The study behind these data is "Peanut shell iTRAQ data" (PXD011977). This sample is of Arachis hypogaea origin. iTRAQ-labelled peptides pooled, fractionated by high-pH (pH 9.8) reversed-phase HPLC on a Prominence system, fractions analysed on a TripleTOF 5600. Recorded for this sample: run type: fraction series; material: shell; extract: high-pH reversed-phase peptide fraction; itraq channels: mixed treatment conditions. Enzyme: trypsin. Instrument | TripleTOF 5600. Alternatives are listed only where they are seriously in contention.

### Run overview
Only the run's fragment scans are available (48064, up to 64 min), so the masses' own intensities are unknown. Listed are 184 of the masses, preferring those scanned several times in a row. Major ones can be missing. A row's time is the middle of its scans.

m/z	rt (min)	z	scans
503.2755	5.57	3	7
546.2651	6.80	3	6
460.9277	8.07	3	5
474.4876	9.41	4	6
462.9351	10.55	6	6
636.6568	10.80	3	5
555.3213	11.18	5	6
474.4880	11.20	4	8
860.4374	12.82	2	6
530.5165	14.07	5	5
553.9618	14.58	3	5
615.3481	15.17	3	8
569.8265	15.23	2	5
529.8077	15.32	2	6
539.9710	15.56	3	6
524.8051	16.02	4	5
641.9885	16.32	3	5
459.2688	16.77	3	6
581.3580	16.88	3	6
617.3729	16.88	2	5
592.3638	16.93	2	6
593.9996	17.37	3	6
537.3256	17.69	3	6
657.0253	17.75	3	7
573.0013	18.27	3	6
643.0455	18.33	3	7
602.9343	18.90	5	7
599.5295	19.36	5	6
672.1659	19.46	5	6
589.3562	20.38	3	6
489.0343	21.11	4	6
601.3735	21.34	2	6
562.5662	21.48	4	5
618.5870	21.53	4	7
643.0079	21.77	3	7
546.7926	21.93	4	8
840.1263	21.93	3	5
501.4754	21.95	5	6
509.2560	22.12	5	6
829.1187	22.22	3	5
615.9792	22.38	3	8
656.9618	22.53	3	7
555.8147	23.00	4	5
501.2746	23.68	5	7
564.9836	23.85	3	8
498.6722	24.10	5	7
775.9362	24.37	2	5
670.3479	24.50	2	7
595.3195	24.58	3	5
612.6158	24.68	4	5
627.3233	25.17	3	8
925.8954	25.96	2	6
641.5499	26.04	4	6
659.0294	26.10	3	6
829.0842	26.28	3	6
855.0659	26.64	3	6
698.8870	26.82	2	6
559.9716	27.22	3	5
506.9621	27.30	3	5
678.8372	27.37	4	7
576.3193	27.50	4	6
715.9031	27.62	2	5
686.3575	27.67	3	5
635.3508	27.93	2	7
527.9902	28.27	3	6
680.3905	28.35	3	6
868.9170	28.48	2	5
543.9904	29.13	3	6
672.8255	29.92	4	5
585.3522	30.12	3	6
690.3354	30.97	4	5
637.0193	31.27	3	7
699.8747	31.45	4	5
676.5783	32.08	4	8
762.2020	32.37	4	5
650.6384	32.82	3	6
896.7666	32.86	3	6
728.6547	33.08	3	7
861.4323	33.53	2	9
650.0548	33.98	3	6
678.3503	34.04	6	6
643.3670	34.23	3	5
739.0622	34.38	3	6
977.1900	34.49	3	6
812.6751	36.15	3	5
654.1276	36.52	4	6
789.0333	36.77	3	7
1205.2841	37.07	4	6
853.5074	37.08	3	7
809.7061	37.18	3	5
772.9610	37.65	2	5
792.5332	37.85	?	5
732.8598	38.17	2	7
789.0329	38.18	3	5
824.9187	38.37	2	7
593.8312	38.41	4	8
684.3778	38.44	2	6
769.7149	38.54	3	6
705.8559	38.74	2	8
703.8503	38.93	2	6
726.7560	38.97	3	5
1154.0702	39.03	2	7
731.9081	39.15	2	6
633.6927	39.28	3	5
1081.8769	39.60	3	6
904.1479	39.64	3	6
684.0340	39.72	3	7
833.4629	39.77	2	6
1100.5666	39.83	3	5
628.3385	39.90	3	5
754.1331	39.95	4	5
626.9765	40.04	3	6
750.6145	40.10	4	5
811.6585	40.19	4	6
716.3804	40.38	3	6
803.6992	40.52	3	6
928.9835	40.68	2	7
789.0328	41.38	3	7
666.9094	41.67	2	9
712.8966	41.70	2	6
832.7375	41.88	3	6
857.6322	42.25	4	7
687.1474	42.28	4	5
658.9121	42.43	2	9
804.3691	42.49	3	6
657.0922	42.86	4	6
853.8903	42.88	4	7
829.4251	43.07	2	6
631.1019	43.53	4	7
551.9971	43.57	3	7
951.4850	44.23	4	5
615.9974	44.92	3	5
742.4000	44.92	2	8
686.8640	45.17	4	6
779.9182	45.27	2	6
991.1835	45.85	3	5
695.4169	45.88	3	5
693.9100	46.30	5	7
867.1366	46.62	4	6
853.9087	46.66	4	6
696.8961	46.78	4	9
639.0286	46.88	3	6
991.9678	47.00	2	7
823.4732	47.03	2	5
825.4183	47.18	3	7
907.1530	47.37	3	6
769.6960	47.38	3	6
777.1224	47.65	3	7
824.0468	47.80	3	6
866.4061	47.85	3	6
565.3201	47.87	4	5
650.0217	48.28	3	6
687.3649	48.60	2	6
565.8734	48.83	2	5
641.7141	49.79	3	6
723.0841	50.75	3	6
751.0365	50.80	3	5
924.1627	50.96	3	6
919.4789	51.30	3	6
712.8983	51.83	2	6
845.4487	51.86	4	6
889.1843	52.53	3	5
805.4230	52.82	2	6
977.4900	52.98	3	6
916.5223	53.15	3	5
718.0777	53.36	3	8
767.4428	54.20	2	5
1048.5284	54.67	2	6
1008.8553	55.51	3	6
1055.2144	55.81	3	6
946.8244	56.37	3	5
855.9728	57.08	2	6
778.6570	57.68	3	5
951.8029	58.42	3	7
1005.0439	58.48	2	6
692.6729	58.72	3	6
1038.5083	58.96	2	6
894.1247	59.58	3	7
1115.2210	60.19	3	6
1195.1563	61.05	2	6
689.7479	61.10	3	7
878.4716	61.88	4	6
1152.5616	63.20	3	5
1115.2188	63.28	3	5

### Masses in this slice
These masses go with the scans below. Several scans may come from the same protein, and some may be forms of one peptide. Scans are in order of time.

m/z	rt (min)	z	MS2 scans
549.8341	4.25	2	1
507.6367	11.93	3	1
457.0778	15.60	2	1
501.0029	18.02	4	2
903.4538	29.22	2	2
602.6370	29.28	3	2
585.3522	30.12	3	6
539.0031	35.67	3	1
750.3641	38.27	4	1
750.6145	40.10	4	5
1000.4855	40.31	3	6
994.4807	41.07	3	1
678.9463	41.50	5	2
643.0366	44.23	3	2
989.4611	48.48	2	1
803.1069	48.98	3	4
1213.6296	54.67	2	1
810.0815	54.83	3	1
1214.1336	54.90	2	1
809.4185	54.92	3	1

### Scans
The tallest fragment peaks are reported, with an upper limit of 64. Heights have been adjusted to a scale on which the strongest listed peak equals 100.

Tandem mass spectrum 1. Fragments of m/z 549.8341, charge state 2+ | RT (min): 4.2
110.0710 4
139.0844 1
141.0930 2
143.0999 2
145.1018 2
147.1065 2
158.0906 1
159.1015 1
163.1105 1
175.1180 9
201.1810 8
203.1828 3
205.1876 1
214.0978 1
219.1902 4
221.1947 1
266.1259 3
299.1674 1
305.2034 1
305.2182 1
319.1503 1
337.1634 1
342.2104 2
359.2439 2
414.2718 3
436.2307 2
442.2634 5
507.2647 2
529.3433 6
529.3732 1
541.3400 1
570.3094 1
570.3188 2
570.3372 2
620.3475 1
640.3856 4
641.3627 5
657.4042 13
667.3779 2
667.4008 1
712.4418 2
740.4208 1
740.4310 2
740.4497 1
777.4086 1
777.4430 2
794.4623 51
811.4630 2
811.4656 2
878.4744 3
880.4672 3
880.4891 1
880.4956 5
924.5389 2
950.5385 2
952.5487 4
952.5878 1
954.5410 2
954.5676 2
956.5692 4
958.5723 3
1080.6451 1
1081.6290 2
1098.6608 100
What each peak is: y1+ 175.12; y3+ 359.24; y5+ 529.34; y6+ 657.40; b1+ 442.26; b2+ 570.34; b3+ 641.36; b4+ 740.43; b5+ 811.47; b6+ 924.54; y1-NH3+ 158.09; y3-NH3+ 342.21; y6-NH3+ 640.39; a1+ 414.27; a4+ 712.44; parent+ 1098.66; imm. H 110.07
Rank 1: (itraq8)-HQAVALR, 99%

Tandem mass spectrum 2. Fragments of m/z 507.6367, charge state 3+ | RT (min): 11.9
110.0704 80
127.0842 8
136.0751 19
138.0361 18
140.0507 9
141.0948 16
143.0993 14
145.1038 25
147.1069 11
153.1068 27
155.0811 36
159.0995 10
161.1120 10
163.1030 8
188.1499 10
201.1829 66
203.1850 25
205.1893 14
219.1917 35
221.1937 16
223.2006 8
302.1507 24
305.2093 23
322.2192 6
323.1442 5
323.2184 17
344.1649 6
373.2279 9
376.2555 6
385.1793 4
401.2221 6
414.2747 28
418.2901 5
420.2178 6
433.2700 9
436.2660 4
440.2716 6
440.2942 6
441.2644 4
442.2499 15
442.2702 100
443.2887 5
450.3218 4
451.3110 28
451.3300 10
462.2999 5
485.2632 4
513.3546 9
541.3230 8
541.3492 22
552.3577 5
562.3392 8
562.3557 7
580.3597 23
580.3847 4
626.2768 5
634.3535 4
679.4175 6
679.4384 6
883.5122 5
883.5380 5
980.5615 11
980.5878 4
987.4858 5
What each peak is: y1+ 451.31; y2+ 580.36; y3+ 679.44; y5+ 883.51; y6+ 980.56; b1+ 442.27; b2+ 541.35; y2-H2O+ 562.36; a1+ 414.27; a2+ 513.35; int. PGF 302.15; imm. H 110.07; cleaved tag 305.21
Rank 1: (itraq8)-HVPGFVEK(itraq8), 98%

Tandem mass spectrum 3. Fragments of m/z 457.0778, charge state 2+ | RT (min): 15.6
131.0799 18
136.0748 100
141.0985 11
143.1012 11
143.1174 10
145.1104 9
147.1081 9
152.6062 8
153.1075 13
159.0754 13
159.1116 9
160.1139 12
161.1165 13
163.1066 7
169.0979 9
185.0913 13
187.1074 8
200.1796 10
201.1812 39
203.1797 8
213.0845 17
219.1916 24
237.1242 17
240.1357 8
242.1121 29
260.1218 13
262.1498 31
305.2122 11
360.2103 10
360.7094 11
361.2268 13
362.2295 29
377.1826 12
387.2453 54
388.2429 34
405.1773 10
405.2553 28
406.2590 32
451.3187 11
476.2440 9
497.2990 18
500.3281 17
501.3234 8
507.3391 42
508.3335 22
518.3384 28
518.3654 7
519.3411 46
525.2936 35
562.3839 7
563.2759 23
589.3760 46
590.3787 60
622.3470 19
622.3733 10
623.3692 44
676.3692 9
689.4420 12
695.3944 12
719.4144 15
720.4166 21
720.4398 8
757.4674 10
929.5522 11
What each peak is: -
Rank 1: unknown

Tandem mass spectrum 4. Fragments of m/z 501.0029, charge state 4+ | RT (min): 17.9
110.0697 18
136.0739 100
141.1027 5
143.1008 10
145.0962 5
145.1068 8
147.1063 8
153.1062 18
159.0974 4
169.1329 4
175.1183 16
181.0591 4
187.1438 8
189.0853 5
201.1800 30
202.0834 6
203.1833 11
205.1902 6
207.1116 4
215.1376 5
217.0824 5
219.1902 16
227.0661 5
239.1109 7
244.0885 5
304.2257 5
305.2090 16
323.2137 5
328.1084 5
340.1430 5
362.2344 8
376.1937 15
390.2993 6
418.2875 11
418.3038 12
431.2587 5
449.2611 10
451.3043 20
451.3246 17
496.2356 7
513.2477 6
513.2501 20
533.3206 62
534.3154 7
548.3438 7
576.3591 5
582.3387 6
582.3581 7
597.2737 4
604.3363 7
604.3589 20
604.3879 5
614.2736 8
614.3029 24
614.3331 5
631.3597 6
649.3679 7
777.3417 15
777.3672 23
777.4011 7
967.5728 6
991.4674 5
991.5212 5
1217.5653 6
What each peak is: y1+ 175.12; y3+ 376.19; y4+ 513.25; y5+ 614.30; y6+ 777.37; b1+ 418.30; b2+ 533.32; b3+ 604.36; y4-NH3+ 496.24; y5-NH3+ 597.27; y10-NH3+ 1217.57; a1+ 390.30; a3+ 576.36; int. TL-CO 187.14; int. DT-CO 189.09; int. SN 202.08; int. TL 215.14; int. DT 217.08; imm. H 110.07; imm. Y 136.07
Rank 1: (itraq8)-IDAYQDTLYTHSNR, 99%

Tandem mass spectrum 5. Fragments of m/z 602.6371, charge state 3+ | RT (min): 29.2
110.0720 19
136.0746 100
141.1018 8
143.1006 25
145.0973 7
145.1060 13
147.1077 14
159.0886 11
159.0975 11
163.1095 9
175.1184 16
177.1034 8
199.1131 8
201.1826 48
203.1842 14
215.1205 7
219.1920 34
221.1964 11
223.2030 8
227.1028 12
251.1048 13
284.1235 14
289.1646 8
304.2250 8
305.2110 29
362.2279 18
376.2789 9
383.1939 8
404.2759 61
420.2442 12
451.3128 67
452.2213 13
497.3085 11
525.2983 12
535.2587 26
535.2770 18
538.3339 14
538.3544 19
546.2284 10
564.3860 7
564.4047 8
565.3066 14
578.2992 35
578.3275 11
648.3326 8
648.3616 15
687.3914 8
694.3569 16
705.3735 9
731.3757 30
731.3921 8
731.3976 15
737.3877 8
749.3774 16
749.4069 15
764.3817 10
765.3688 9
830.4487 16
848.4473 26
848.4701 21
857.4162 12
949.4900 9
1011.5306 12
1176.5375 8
What each peak is: y1+ 175.12; y2+ 289.16; y3+ 452.22; y4+ 565.31; y5+ 694.36; y6+ 857.42; y9+ 1176.54; b1+ 404.28; b4+ 687.39; b6+ 949.49; a1+ 376.28; int. PEG 284.12; imm. Y 136.07; cleaved tag 305.21
Rank 1: (itraq8)-VPEGFDYELYNR, 99%

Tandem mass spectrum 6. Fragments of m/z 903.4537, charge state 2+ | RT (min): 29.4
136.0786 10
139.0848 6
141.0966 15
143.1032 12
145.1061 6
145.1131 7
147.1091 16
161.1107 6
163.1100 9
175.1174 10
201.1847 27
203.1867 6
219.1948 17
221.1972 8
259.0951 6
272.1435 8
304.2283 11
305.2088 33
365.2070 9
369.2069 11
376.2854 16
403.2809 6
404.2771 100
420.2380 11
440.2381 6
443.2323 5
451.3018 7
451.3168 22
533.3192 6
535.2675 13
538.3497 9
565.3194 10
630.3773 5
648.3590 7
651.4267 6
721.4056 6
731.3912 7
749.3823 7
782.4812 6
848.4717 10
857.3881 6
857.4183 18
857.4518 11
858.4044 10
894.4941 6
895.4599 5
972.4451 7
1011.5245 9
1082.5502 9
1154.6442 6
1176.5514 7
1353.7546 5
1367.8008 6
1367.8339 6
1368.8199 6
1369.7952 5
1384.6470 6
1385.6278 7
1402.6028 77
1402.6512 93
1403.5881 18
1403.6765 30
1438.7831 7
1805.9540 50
The same neutral mass as scan 5, in a different charge state and at about the same time. The peaks in common include scan 5's b1+, y1+, y4+, y6+ and y9+.
What each peak is: y1+ 175.12; y4+ 565.32; y6+ 857.42; y7+ 972.45; y9+ 1176.55; y11+ 1402.65; b1+ 404.28; b3+ 630.38; y11-NH3+ 1385.63; a1+ 376.29; imm. Y 136.08
Rank 1: (itraq8)-VPEGFDYELYNR, 99%

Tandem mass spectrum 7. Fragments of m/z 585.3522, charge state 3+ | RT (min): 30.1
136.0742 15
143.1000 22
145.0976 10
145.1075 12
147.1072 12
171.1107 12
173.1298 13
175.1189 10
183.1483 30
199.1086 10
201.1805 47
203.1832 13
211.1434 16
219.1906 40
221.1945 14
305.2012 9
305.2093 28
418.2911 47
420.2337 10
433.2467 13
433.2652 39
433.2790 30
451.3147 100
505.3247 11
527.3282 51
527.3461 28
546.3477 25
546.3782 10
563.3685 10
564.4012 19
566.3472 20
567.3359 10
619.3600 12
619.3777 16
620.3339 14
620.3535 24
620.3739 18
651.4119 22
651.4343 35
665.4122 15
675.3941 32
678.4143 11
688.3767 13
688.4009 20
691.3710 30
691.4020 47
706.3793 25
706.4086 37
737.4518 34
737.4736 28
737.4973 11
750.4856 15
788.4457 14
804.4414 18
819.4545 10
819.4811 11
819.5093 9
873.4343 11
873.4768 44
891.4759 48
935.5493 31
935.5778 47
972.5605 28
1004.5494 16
What each peak is: y1+ 175.12; y5+ 527.33; y7+ 737.47; y9+ 935.58; b1+ 418.29; b2+ 505.32; b3+ 619.38; b4+ 706.41; b5+ 819.48; b4-H2O+ 688.40
Rank 1: (itraq8)-LSNSLPTPIPIAAR, 90%
Looks chimeric with: (itraq8)-QIEESLVSLK(itraq8) (3+), giving y1+ 451.31; y2+ 564.40; y3+ 651.43; b3+ 675.39; b4+ 804.44; b5+ 891.48; b6+ 1004.55

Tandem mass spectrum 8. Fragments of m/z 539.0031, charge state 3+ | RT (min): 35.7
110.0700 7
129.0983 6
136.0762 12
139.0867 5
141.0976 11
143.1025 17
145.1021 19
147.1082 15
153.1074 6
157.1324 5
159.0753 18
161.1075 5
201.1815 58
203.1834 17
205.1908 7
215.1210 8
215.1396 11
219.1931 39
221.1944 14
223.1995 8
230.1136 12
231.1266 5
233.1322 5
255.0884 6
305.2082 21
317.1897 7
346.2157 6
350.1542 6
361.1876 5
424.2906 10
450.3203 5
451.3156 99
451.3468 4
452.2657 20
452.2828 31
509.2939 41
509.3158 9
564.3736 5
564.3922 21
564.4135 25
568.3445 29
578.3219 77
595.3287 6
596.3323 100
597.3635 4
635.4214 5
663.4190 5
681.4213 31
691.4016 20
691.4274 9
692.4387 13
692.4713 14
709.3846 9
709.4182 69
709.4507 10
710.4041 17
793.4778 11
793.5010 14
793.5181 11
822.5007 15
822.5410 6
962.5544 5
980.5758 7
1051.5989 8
What each peak is: y1+ 451.32; y2+ 564.39; y4+ 692.47; y5+ 793.50; b1+ 452.28; b2+ 509.29; b3+ 596.33; b4+ 709.42; b5+ 822.50; b7+ 980.58; b8+ 1051.60; b3-H2O+ 578.32; b4-H2O+ 691.40; b7-H2O+ 962.55; a1+ 424.29; a3+ 568.34; a4+ 681.42; int. TG 159.08; int. IT 215.14; int. TGA 230.11
Rank 1: (itraq8)-FGSIITGALK(itraq8), 99%

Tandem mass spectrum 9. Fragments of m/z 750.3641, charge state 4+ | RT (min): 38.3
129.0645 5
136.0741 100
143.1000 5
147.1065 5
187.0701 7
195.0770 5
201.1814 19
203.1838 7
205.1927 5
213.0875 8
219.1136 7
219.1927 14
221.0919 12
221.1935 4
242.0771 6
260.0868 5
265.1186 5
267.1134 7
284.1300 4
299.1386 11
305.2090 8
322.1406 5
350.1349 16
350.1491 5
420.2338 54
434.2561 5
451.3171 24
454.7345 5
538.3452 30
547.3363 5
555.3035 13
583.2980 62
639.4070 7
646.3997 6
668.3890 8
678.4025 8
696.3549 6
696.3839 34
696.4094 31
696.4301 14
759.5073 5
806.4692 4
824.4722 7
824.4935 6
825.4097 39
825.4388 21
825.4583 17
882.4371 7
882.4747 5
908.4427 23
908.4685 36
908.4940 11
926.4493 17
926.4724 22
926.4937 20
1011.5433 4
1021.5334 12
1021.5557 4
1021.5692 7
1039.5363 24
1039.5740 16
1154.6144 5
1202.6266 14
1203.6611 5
What each peak is: y1+ 451.32; y2+ 538.35; y3+ 639.41; y4+ 696.41; y6+ 824.47; b1+ 420.23; b2+ 583.30; b3+ 696.38; b4+ 825.44; b5+ 926.47; b6+ 1039.57; b7+ 1202.63; y4-H2O+ 678.40; y6-H2O+ 806.47; b5-H2O+ 908.47; b6-H2O+ 1021.56; a2+ 555.30; a3+ 668.39; int. GA 129.06; int. GE 187.07; int. YG 221.09; int. YGE 350.13; imm. Y 136.07; cleaved tag 305.21
Rank 1: (itraq8)-DYLETLYYGEYMNSGAGAGTSK(itraq8), 99%

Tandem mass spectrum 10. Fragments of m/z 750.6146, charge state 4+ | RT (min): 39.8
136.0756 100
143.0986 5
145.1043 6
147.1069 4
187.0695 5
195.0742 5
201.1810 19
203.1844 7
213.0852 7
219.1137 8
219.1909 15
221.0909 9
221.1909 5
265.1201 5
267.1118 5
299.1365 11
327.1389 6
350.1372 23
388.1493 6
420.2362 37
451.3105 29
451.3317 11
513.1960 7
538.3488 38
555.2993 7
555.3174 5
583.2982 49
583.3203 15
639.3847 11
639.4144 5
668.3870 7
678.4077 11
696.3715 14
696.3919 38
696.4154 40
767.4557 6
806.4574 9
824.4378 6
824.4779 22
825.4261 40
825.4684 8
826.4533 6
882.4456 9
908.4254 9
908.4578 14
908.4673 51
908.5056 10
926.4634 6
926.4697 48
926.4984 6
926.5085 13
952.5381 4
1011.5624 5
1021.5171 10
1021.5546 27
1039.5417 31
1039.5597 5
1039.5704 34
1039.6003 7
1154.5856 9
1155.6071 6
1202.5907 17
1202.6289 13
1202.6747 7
Against scan 9, the neutral mass is about 1.00 Da heavier. Recurring here: that scan's b4+, b5+, b6+, b7+, y1+, y2+, y4+ and y6+.
What each peak is: y1+ 451.31; y2+ 538.35; y4+ 696.42; y5+ 767.46; y6+ 824.48; y8+ 952.54; y9+ 1039.57; y10+ 1154.59; b1+ 420.24; b2+ 583.30; b3+ 696.39; b4+ 825.43; b5+ 926.47; b6+ 1039.56; b7+ 1202.63; y4-H2O+ 678.41; y6-H2O+ 806.46; b5-H2O+ 908.47; b6-H2O+ 1021.55; a2+ 555.30; a3+ 668.39; a6+ 1011.56; int. GE 187.07; int. YG 221.09; int. YYGE 513.20; imm. Y 136.08
Rank 1: (itraq8)-DYLETLYYGEYMN(deam)SGAGAGTSK(itraq8), 75% or (itraq8)-DYLETLYYGEYMNSGAGAGTSK(itraq8) as its M+1 isotope, 15%

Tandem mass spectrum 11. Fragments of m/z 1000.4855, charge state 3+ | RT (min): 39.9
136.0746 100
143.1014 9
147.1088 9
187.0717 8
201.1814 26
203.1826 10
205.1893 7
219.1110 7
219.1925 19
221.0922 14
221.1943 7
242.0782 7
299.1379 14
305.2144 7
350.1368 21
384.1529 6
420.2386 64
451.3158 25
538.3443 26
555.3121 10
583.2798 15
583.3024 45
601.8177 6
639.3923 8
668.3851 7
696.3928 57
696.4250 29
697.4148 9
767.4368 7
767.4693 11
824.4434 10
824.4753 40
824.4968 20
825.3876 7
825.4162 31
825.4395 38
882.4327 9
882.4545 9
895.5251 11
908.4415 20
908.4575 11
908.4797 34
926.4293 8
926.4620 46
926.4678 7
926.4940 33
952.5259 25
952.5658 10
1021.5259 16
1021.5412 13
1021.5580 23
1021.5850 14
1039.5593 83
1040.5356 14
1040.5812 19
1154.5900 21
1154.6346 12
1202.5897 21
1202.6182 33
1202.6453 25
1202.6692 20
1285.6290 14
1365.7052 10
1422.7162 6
Relative to scan 9, the neutral mass is about 1.01 Da heavier. Shared peaks include that scan's b5+, b6+, b7+, y1+, y2+, y3+, y4+ and y6+.
What each peak is: y1+ 451.32; y2+ 538.34; y3+ 639.39; y4+ 696.43; y5+ 767.47; y6+ 824.48; y7+ 895.53; y8+ 952.53; y10+ 1154.59; y11+ 1285.63; b1+ 420.24; b2+ 583.30; b3+ 696.39; b4+ 825.44; b5+ 926.47; b6+ 1039.56; b7+ 1202.62; b8+ 1365.71; b9+ 1422.72; b5-H2O+ 908.46; b6-H2O+ 1021.56; a2+ 555.31; a3+ 668.39; int. GE 187.07; int. YG 221.09; int. YGE 350.14; int. YYG 384.15; imm. Y 136.07; cleaved tag 305.21
Rank 1: (itraq8)-DYLETLYYGEYMN(deam)SGAGAGTSK(itraq8), 50% or other, 50%

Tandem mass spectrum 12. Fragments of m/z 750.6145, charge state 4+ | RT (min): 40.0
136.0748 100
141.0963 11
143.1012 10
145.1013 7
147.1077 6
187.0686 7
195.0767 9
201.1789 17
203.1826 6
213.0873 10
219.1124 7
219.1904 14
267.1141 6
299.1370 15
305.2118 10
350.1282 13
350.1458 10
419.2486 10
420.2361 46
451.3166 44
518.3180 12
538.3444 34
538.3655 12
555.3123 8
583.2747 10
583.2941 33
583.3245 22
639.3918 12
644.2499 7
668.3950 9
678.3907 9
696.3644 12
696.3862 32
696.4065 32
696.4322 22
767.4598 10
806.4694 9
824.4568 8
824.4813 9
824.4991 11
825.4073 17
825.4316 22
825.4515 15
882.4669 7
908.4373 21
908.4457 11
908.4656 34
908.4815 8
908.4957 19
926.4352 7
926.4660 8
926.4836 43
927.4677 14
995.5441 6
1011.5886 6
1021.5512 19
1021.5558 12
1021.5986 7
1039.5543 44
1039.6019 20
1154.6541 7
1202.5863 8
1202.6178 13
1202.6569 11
What each peak is: -
Rank 1: no confident match

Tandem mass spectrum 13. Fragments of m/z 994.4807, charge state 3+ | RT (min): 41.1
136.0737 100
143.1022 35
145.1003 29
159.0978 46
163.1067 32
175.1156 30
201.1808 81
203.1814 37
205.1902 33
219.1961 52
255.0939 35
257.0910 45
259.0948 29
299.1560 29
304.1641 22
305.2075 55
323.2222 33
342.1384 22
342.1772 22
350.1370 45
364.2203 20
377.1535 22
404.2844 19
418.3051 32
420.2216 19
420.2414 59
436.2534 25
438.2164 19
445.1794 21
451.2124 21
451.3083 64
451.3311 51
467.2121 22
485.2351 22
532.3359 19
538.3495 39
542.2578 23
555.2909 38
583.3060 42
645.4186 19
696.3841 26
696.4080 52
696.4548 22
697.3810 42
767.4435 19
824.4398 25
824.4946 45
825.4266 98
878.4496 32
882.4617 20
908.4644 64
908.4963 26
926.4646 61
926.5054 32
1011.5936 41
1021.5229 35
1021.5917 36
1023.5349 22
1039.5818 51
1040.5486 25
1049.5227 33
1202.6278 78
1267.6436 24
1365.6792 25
Compared with scan 9, the neutral mass is about 17.01 Da lighter. The peaks in common include that scan's b2+, b3+, b4+, b5+, b6+, b7+, y2+ and y4+.
What each peak is: y2+ 538.35; y4+ 696.41; y5+ 767.44; y11+ 1267.64; b1+ 420.24; b2+ 583.31; b3+ 696.38; b4+ 825.43; b5+ 926.46; b6+ 1039.58; b7+ 1202.63; b8+ 1365.68; b5-H2O+ 908.46; imm. Y 136.07
Rank 1: (itraq8)-DYLETLYYGEYMN(-nh3)SGAGAGTSK(itraq8), 70% or other, 30%

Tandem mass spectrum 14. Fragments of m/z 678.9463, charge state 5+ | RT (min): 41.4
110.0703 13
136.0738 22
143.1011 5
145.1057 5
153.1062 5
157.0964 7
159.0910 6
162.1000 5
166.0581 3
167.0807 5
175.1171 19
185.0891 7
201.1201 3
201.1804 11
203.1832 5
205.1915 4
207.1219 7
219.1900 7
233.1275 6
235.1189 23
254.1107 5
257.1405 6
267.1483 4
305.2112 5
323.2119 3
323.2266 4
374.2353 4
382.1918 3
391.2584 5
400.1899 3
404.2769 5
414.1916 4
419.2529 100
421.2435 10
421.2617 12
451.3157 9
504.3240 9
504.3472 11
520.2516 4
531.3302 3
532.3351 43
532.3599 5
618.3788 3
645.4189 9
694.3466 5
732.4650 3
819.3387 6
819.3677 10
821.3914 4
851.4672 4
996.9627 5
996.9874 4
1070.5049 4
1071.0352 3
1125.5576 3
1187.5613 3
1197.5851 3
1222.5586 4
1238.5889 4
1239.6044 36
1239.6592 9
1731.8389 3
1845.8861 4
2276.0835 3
What each peak is: y1+ 175.12; y3+ 421.26; y6+ 694.35; y10+ 1239.60; y14+ 1731.84; y15+ 1845.89; y16++ 996.99; y17++ 1070.50; y19++ 1187.56; b1+ 419.25; b2+ 532.34; b3+ 645.42; b4+ 732.47; y10-NH3+ 1222.56; b18-H2O++ 1197.59; a1+ 391.26; a2+ 504.35; int. SP-CO 157.10; int. SP-H2O 167.08; int. SP 185.09; int. PH-CO 207.12; int. PH 235.12; int. PSTPH 520.25; imm. H 110.07; imm. Y 136.07; cleaved tag 305.21
Rank 1: (itraq8)-NLLSPSTPHFFNTLYDPYREGTDFVR, 99%

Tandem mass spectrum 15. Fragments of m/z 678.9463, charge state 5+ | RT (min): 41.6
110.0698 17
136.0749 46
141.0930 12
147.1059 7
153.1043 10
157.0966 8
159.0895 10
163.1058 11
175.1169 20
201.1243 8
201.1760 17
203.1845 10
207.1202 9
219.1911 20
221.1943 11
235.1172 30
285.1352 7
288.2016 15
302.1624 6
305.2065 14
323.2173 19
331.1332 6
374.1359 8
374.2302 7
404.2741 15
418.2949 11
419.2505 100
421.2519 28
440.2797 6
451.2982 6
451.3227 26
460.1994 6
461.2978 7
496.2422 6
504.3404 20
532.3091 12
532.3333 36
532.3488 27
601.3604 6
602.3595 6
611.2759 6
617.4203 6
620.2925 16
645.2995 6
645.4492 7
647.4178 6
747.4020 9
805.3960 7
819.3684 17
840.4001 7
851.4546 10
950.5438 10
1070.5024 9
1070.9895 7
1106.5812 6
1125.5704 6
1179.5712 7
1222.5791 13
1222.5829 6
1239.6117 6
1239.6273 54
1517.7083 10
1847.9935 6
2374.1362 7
Same precursor as scan 14 and at about the same time. The peaks in common include scan 14's b1+, b2+, y1+, y3+, y10+ and y17++.
What each peak is: y1+ 175.12; y3+ 421.25; y10+ 1239.61; y12+ 1517.71; y17++ 1070.50; y19+ 2374.14; b1+ 419.25; b2+ 532.33; y5-NH3+ 620.29; y7-H2O+ 805.40; y10-NH3+ 1222.58; a2+ 504.34; a3+ 617.42; imm. H 110.07; imm. Y 136.07
Rank 1: (itraq8)-NLLSPSTPHFFNTLYDPYREGTDFVR, 90%

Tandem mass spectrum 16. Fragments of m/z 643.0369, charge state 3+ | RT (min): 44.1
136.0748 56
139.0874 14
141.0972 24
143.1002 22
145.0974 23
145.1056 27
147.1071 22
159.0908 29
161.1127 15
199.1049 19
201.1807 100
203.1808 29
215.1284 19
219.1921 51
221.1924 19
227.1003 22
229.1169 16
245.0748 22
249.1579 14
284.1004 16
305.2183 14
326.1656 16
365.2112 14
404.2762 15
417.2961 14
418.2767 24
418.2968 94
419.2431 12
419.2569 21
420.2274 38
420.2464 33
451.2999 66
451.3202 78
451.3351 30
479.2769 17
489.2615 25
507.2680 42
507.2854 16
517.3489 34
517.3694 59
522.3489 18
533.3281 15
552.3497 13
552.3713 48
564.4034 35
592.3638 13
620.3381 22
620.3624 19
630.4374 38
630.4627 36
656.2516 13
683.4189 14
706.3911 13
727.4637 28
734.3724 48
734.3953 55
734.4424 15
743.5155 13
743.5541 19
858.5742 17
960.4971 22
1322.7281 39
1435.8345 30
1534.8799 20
What each peak is: y1+ 451.32; y2+ 552.37; y3+ 683.42; b1+ 418.30; b2+ 517.37; b3+ 630.44; b4+ 743.55; b5+ 858.57
Rank 1: (itraq8)-LVLLDEADAMTK(itraq8), 85% or other, 15%

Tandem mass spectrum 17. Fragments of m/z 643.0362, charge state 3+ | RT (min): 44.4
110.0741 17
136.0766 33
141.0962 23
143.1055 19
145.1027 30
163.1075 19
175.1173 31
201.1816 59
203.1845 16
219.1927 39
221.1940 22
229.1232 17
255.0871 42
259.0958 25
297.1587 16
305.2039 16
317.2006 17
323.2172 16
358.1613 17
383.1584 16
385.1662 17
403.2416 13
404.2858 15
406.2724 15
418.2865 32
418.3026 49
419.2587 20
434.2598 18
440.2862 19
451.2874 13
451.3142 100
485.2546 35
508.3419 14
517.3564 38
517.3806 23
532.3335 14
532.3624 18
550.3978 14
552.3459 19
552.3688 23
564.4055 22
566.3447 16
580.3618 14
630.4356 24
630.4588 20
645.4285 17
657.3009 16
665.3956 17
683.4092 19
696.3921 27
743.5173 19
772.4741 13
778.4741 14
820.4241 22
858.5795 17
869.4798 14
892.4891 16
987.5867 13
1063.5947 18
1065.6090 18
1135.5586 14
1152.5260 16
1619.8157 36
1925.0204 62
Same precursor as scan 16 and at about the same time. Recurring here: that scan's b1+, b2+, y1+, y2+ and y3+.
What each peak is: y1+ 451.31; y2+ 552.37; y3+ 683.41; y5+ 869.48; b1+ 418.30; b2+ 517.36; b3+ 630.46; b6+ 987.59; y3-H2O+ 665.40
Rank 1: (itraq8)-LVLLDEADAMTK(itraq8), 85% or other, 15%

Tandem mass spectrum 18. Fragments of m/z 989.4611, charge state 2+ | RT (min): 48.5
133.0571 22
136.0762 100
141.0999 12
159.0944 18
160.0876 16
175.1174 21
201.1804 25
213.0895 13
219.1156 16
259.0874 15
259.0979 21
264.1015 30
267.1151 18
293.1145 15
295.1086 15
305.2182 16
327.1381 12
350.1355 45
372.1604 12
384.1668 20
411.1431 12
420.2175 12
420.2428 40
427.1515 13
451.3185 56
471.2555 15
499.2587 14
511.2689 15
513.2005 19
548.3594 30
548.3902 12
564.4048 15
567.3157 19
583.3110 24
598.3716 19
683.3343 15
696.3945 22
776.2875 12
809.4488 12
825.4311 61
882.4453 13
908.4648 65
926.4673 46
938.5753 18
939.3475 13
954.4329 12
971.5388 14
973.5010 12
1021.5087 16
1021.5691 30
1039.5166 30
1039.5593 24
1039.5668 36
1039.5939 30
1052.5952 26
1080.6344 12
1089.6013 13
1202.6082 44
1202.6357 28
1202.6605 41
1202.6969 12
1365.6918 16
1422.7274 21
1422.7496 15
Compared with scan 9, this peptide measures about 1020.52 Da lighter. Recurring here: scan 9's b1+, b2+, b3+, b4+, b5+, b6+ and b7+.
What each peak is: y2+ 264.10; y6+ 776.29; y7+ 939.35; b1+ 420.24; b2+ 583.31; b3+ 696.39; b4+ 825.43; b5+ 926.47; b6+ 1039.56; b7+ 1202.64; b8+ 1365.69; b9+ 1422.73; b5-H2O+ 908.46; b6-H2O+ 1021.57; int. YGE 350.14; int. YYGE 513.20; imm. Y 136.08
Rank 1: (itraq8)-DYLETLYYGEYMN, 99%

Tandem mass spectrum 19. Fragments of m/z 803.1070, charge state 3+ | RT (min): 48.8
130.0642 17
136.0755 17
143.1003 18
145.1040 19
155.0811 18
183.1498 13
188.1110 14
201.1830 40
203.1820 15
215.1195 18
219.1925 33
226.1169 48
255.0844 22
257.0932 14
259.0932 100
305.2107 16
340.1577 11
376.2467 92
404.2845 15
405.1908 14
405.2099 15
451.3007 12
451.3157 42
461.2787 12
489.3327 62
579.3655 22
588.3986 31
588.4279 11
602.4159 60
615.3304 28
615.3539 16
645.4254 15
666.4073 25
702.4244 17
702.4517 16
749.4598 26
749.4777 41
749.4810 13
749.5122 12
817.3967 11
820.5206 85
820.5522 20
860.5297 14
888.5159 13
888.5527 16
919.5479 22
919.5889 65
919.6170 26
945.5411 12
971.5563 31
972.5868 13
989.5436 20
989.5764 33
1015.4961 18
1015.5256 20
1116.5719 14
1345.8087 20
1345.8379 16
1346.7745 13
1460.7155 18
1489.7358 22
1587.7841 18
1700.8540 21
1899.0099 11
What each peak is: y1+ 451.32; y2+ 579.37; y3+ 666.41; y4+ 817.40; y6+ 1015.50; y12+ 1587.78; b1+ 376.25; b2+ 489.33; b3+ 602.42; b4+ 749.48; b5+ 820.52; b6+ 919.59; int. PGA 226.12; cleaved tag 305.21
Rank 1: (itraq8)-AILFAVPGAFTPTC(triox)SQK(itraq8), 90%

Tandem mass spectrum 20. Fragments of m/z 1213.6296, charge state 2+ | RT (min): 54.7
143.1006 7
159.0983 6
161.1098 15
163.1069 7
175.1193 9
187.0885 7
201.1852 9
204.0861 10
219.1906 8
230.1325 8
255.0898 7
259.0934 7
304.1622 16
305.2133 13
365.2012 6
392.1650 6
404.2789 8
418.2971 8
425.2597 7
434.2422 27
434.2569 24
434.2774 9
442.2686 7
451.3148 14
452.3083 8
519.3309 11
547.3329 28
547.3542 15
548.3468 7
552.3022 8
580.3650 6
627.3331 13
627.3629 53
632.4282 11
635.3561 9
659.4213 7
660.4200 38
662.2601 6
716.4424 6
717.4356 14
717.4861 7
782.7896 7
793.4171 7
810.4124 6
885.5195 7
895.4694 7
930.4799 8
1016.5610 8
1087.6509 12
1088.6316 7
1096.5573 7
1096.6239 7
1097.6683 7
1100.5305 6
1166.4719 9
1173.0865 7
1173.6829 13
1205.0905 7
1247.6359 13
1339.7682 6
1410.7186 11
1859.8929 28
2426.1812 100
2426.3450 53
What each peak is: y1+ 175.12; y4+ 442.27; y6+ 627.36; y11+ 1100.53; y12+ 1247.64; b1+ 434.26; b2+ 547.33; b3+ 660.42; b4+ 717.44; b6+ 885.52; b7+ 1016.56; a2+ 519.33; a3+ 632.43; parent-NH3++ 1205.09
Rank 1: (itraq8)-ELIGPAMYFGLMGDGQPIGR, 99%

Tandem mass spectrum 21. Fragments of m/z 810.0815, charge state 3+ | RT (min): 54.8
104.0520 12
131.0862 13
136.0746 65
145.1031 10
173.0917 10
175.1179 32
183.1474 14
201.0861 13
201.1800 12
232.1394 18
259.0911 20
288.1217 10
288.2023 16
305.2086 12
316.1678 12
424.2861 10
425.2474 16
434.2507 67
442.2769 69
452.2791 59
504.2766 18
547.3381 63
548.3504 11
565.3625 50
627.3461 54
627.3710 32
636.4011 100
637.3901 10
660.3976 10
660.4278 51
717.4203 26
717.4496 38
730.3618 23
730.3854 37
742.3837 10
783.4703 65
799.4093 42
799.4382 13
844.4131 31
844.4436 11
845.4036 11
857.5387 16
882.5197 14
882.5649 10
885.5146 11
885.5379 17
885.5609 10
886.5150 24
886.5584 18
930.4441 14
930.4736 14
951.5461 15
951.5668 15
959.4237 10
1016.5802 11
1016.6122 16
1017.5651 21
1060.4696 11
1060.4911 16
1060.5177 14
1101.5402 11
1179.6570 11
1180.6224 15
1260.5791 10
What each peak is: y1+ 175.12; y2+ 232.14; y4+ 442.28; y6+ 627.35; y7+ 742.38; y8+ 799.41; y9+ 930.44; b1+ 434.25; b2+ 547.34; b3+ 660.43; b4+ 717.45; b6+ 885.54; b7+ 1016.58; b8+ 1179.66; y4-NH3+ 425.25; a6+ 857.54; imm. M 104.05; imm. Y 136.07
Rank 1: (itraq8)-ELIGPAMYFGLMGDGQPIGR as its M+2 isotope, 99%

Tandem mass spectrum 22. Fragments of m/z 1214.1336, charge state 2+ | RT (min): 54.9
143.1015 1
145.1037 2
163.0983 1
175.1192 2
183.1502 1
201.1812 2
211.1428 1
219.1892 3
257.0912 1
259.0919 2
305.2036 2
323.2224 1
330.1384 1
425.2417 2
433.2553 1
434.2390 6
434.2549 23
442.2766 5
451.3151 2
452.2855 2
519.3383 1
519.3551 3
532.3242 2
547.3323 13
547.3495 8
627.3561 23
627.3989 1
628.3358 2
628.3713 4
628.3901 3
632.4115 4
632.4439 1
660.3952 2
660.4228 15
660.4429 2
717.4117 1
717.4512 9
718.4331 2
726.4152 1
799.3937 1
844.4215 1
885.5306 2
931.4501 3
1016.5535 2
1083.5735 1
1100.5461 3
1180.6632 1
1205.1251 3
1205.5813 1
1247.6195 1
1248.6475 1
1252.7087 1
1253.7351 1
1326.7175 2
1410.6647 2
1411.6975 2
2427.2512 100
What each peak is: y1+ 175.12; y4+ 442.28; y6+ 627.36; y8+ 799.39; y11+ 1100.55; y12+ 1247.62; y13+ 1410.66; b1+ 434.25; b2+ 547.33; b3+ 660.42; b4+ 717.45; b6+ 885.53; b9+ 1326.72; y18-H2O++ 931.45; a2+ 519.34; parent-NH3++ 1205.13
Rank 1: (itraq8)-ELIGPAMYFGLMGDGQPIGR as its M+1 isotope, 99%

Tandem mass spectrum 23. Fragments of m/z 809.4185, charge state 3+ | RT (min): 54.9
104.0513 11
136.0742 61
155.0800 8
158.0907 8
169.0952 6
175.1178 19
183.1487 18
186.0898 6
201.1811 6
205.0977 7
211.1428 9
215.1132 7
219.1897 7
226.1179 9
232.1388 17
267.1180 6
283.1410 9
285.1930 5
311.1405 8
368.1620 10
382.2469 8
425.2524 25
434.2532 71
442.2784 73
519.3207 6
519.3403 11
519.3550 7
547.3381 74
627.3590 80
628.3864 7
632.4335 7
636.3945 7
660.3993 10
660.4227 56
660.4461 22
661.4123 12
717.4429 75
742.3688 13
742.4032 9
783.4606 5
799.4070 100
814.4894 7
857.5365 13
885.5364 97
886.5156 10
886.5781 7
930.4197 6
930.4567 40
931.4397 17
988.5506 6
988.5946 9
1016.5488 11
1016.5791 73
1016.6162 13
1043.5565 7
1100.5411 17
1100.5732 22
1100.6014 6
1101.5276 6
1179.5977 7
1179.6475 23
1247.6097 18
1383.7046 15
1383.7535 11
Same neutral mass as scan 20, at another charge and at about the same time. Recurring here: that scan's b4+, b6+, b7+, y1+, y4+, y6+, y11+ and y12+.
What each peak is: y1+ 175.12; y2+ 232.14; y4+ 442.28; y6+ 627.36; y8+ 799.41; y9+ 930.46; y11+ 1100.54; y12+ 1247.61; b1+ 434.25; b2+ 547.34; b3+ 660.42; b4+ 717.44; b5+ 814.49; b6+ 885.54; b7+ 1016.58; b8+ 1179.65; b10+ 1383.70; y1-NH3+ 158.09; y2-NH3+ 215.11; y4-NH3+ 425.25; y18-H2O++ 931.44; a2+ 519.34; a3+ 632.43; a6+ 857.54; int. GP 155.08; int. PA 169.10; int. PI-CO 183.15; int. FG 205.10; int. PI 211.14; int. QP 226.12; int. GQP 283.14; int. YF 311.14; int. YFG 368.16; imm. M 104.05; imm. Y 136.07
Rank 1: (itraq8)-ELIGPAMYFGLMGDGQPIGR, 99%

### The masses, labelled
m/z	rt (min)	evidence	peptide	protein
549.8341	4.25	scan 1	(itraq8)-HQAVALR	Pectinesterase (A0A445D7V0)
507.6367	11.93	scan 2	(itraq8)-HVPGFVEK(itraq8)	Glutaredoxin-dependent peroxiredoxin (A0A444ZU75)
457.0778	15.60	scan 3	unlabelled	-
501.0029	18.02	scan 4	(itraq8)-IDAYQDTLYTHSNR	Pectinesterase (A0A445D7V0)
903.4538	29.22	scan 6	(itraq8)-VPEGFDYELYNR	UDP-arabinopyranose mutase (A0A445D5H5)
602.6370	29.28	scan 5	(itraq8)-VPEGFDYELYNR	UDP-arabinopyranose mutase (A0A445D5H5)
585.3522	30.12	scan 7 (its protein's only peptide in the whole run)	(itraq8)-LSNSLPTPIPIAAR	cytokinin dehydrogenase (A0A445ENX5) (rests on one peptide)
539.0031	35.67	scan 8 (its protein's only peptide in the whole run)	(itraq8)-FGSIITGALK(itraq8)	Protoporphyrinogen oxidase (A0A444YSV7) (rests on one peptide)
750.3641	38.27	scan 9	(itraq8)-DYLETLYYGEYMNSGAGAGTSK(itraq8)	Pectinesterase (A0A445D7V0)
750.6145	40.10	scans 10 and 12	(itraq8)-DYLETLYYGEYMN(deam)SGAGAGTSK(itraq8) (uncertain)	Pectinesterase (A0A445D7V0)
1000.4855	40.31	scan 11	(itraq8)-DYLETLYYGEYMN(deam)SGAGAGTSK(itraq8) (uncertain)	Pectinesterase (A0A445D7V0), if the peptide is right
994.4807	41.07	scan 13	(itraq8)-DYLETLYYGEYMN(-nh3)SGAGAGTSK(itraq8) (uncertain)	Pectinesterase (A0A445D7V0), if the peptide is right
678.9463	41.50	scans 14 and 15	(itraq8)-NLLSPSTPHFFNTLYDPYREGTDFVR	UDP-arabinopyranose mutase (A0A445D5H5)
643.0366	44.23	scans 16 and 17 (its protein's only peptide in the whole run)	(itraq8)-LVLLDEADAMTK(itraq8)	AAA+ ATPase domain-containing protein (A0A444WQ76) (rests on one peptide)
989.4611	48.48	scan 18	(itraq8)-DYLETLYYGEYMN	Pectinesterase (A0A445D7V0)
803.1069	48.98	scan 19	(itraq8)-AILFAVPGAFTPTC(triox)SQK(itraq8)	Glutaredoxin-dependent peroxiredoxin (A0A444ZU75)
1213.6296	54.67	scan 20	(itraq8)-ELIGPAMYFGLMGDGQPIGR	UDP-arabinopyranose mutase (A0A445D5H5)
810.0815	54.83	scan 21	(itraq8)-ELIGPAMYFGLMGDGQPIGR as its M+2 isotope	UDP-arabinopyranose mutase (A0A445D5H5)
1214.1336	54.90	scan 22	(itraq8)-ELIGPAMYFGLMGDGQPIGR as its M+1 isotope	UDP-arabinopyranose mutase (A0A445D5H5)
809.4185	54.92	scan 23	(itraq8)-ELIGPAMYFGLMGDGQPIGR	UDP-arabinopyranose mutase (A0A445D5H5)

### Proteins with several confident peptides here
- Scans 1, 4, 9, 10 and 18: 4 peptides of Pectinesterase (Ahy_A05g025042, A0A445D7V0). These scans cover residues 344-350, 363-376 and 490-511 of its 553 residues. Scans 11 and 13 may belong here too.
- Scans 2 and 19: 2 peptides of Glutaredoxin-dependent peroxiredoxin (Ahy_B03g062420, A0A444ZU75). These scans cover residues 105-129 of its 231 residues.
- Scans 5, 6, 14, 15, 20, 21, 22 and 23: 3 peptides of UDP-arabinopyranose mutase (Ahy_A05g024137, A0A445D5H5). These scans cover residues 59-70, 131-156 and 222-241 of its 371 residues.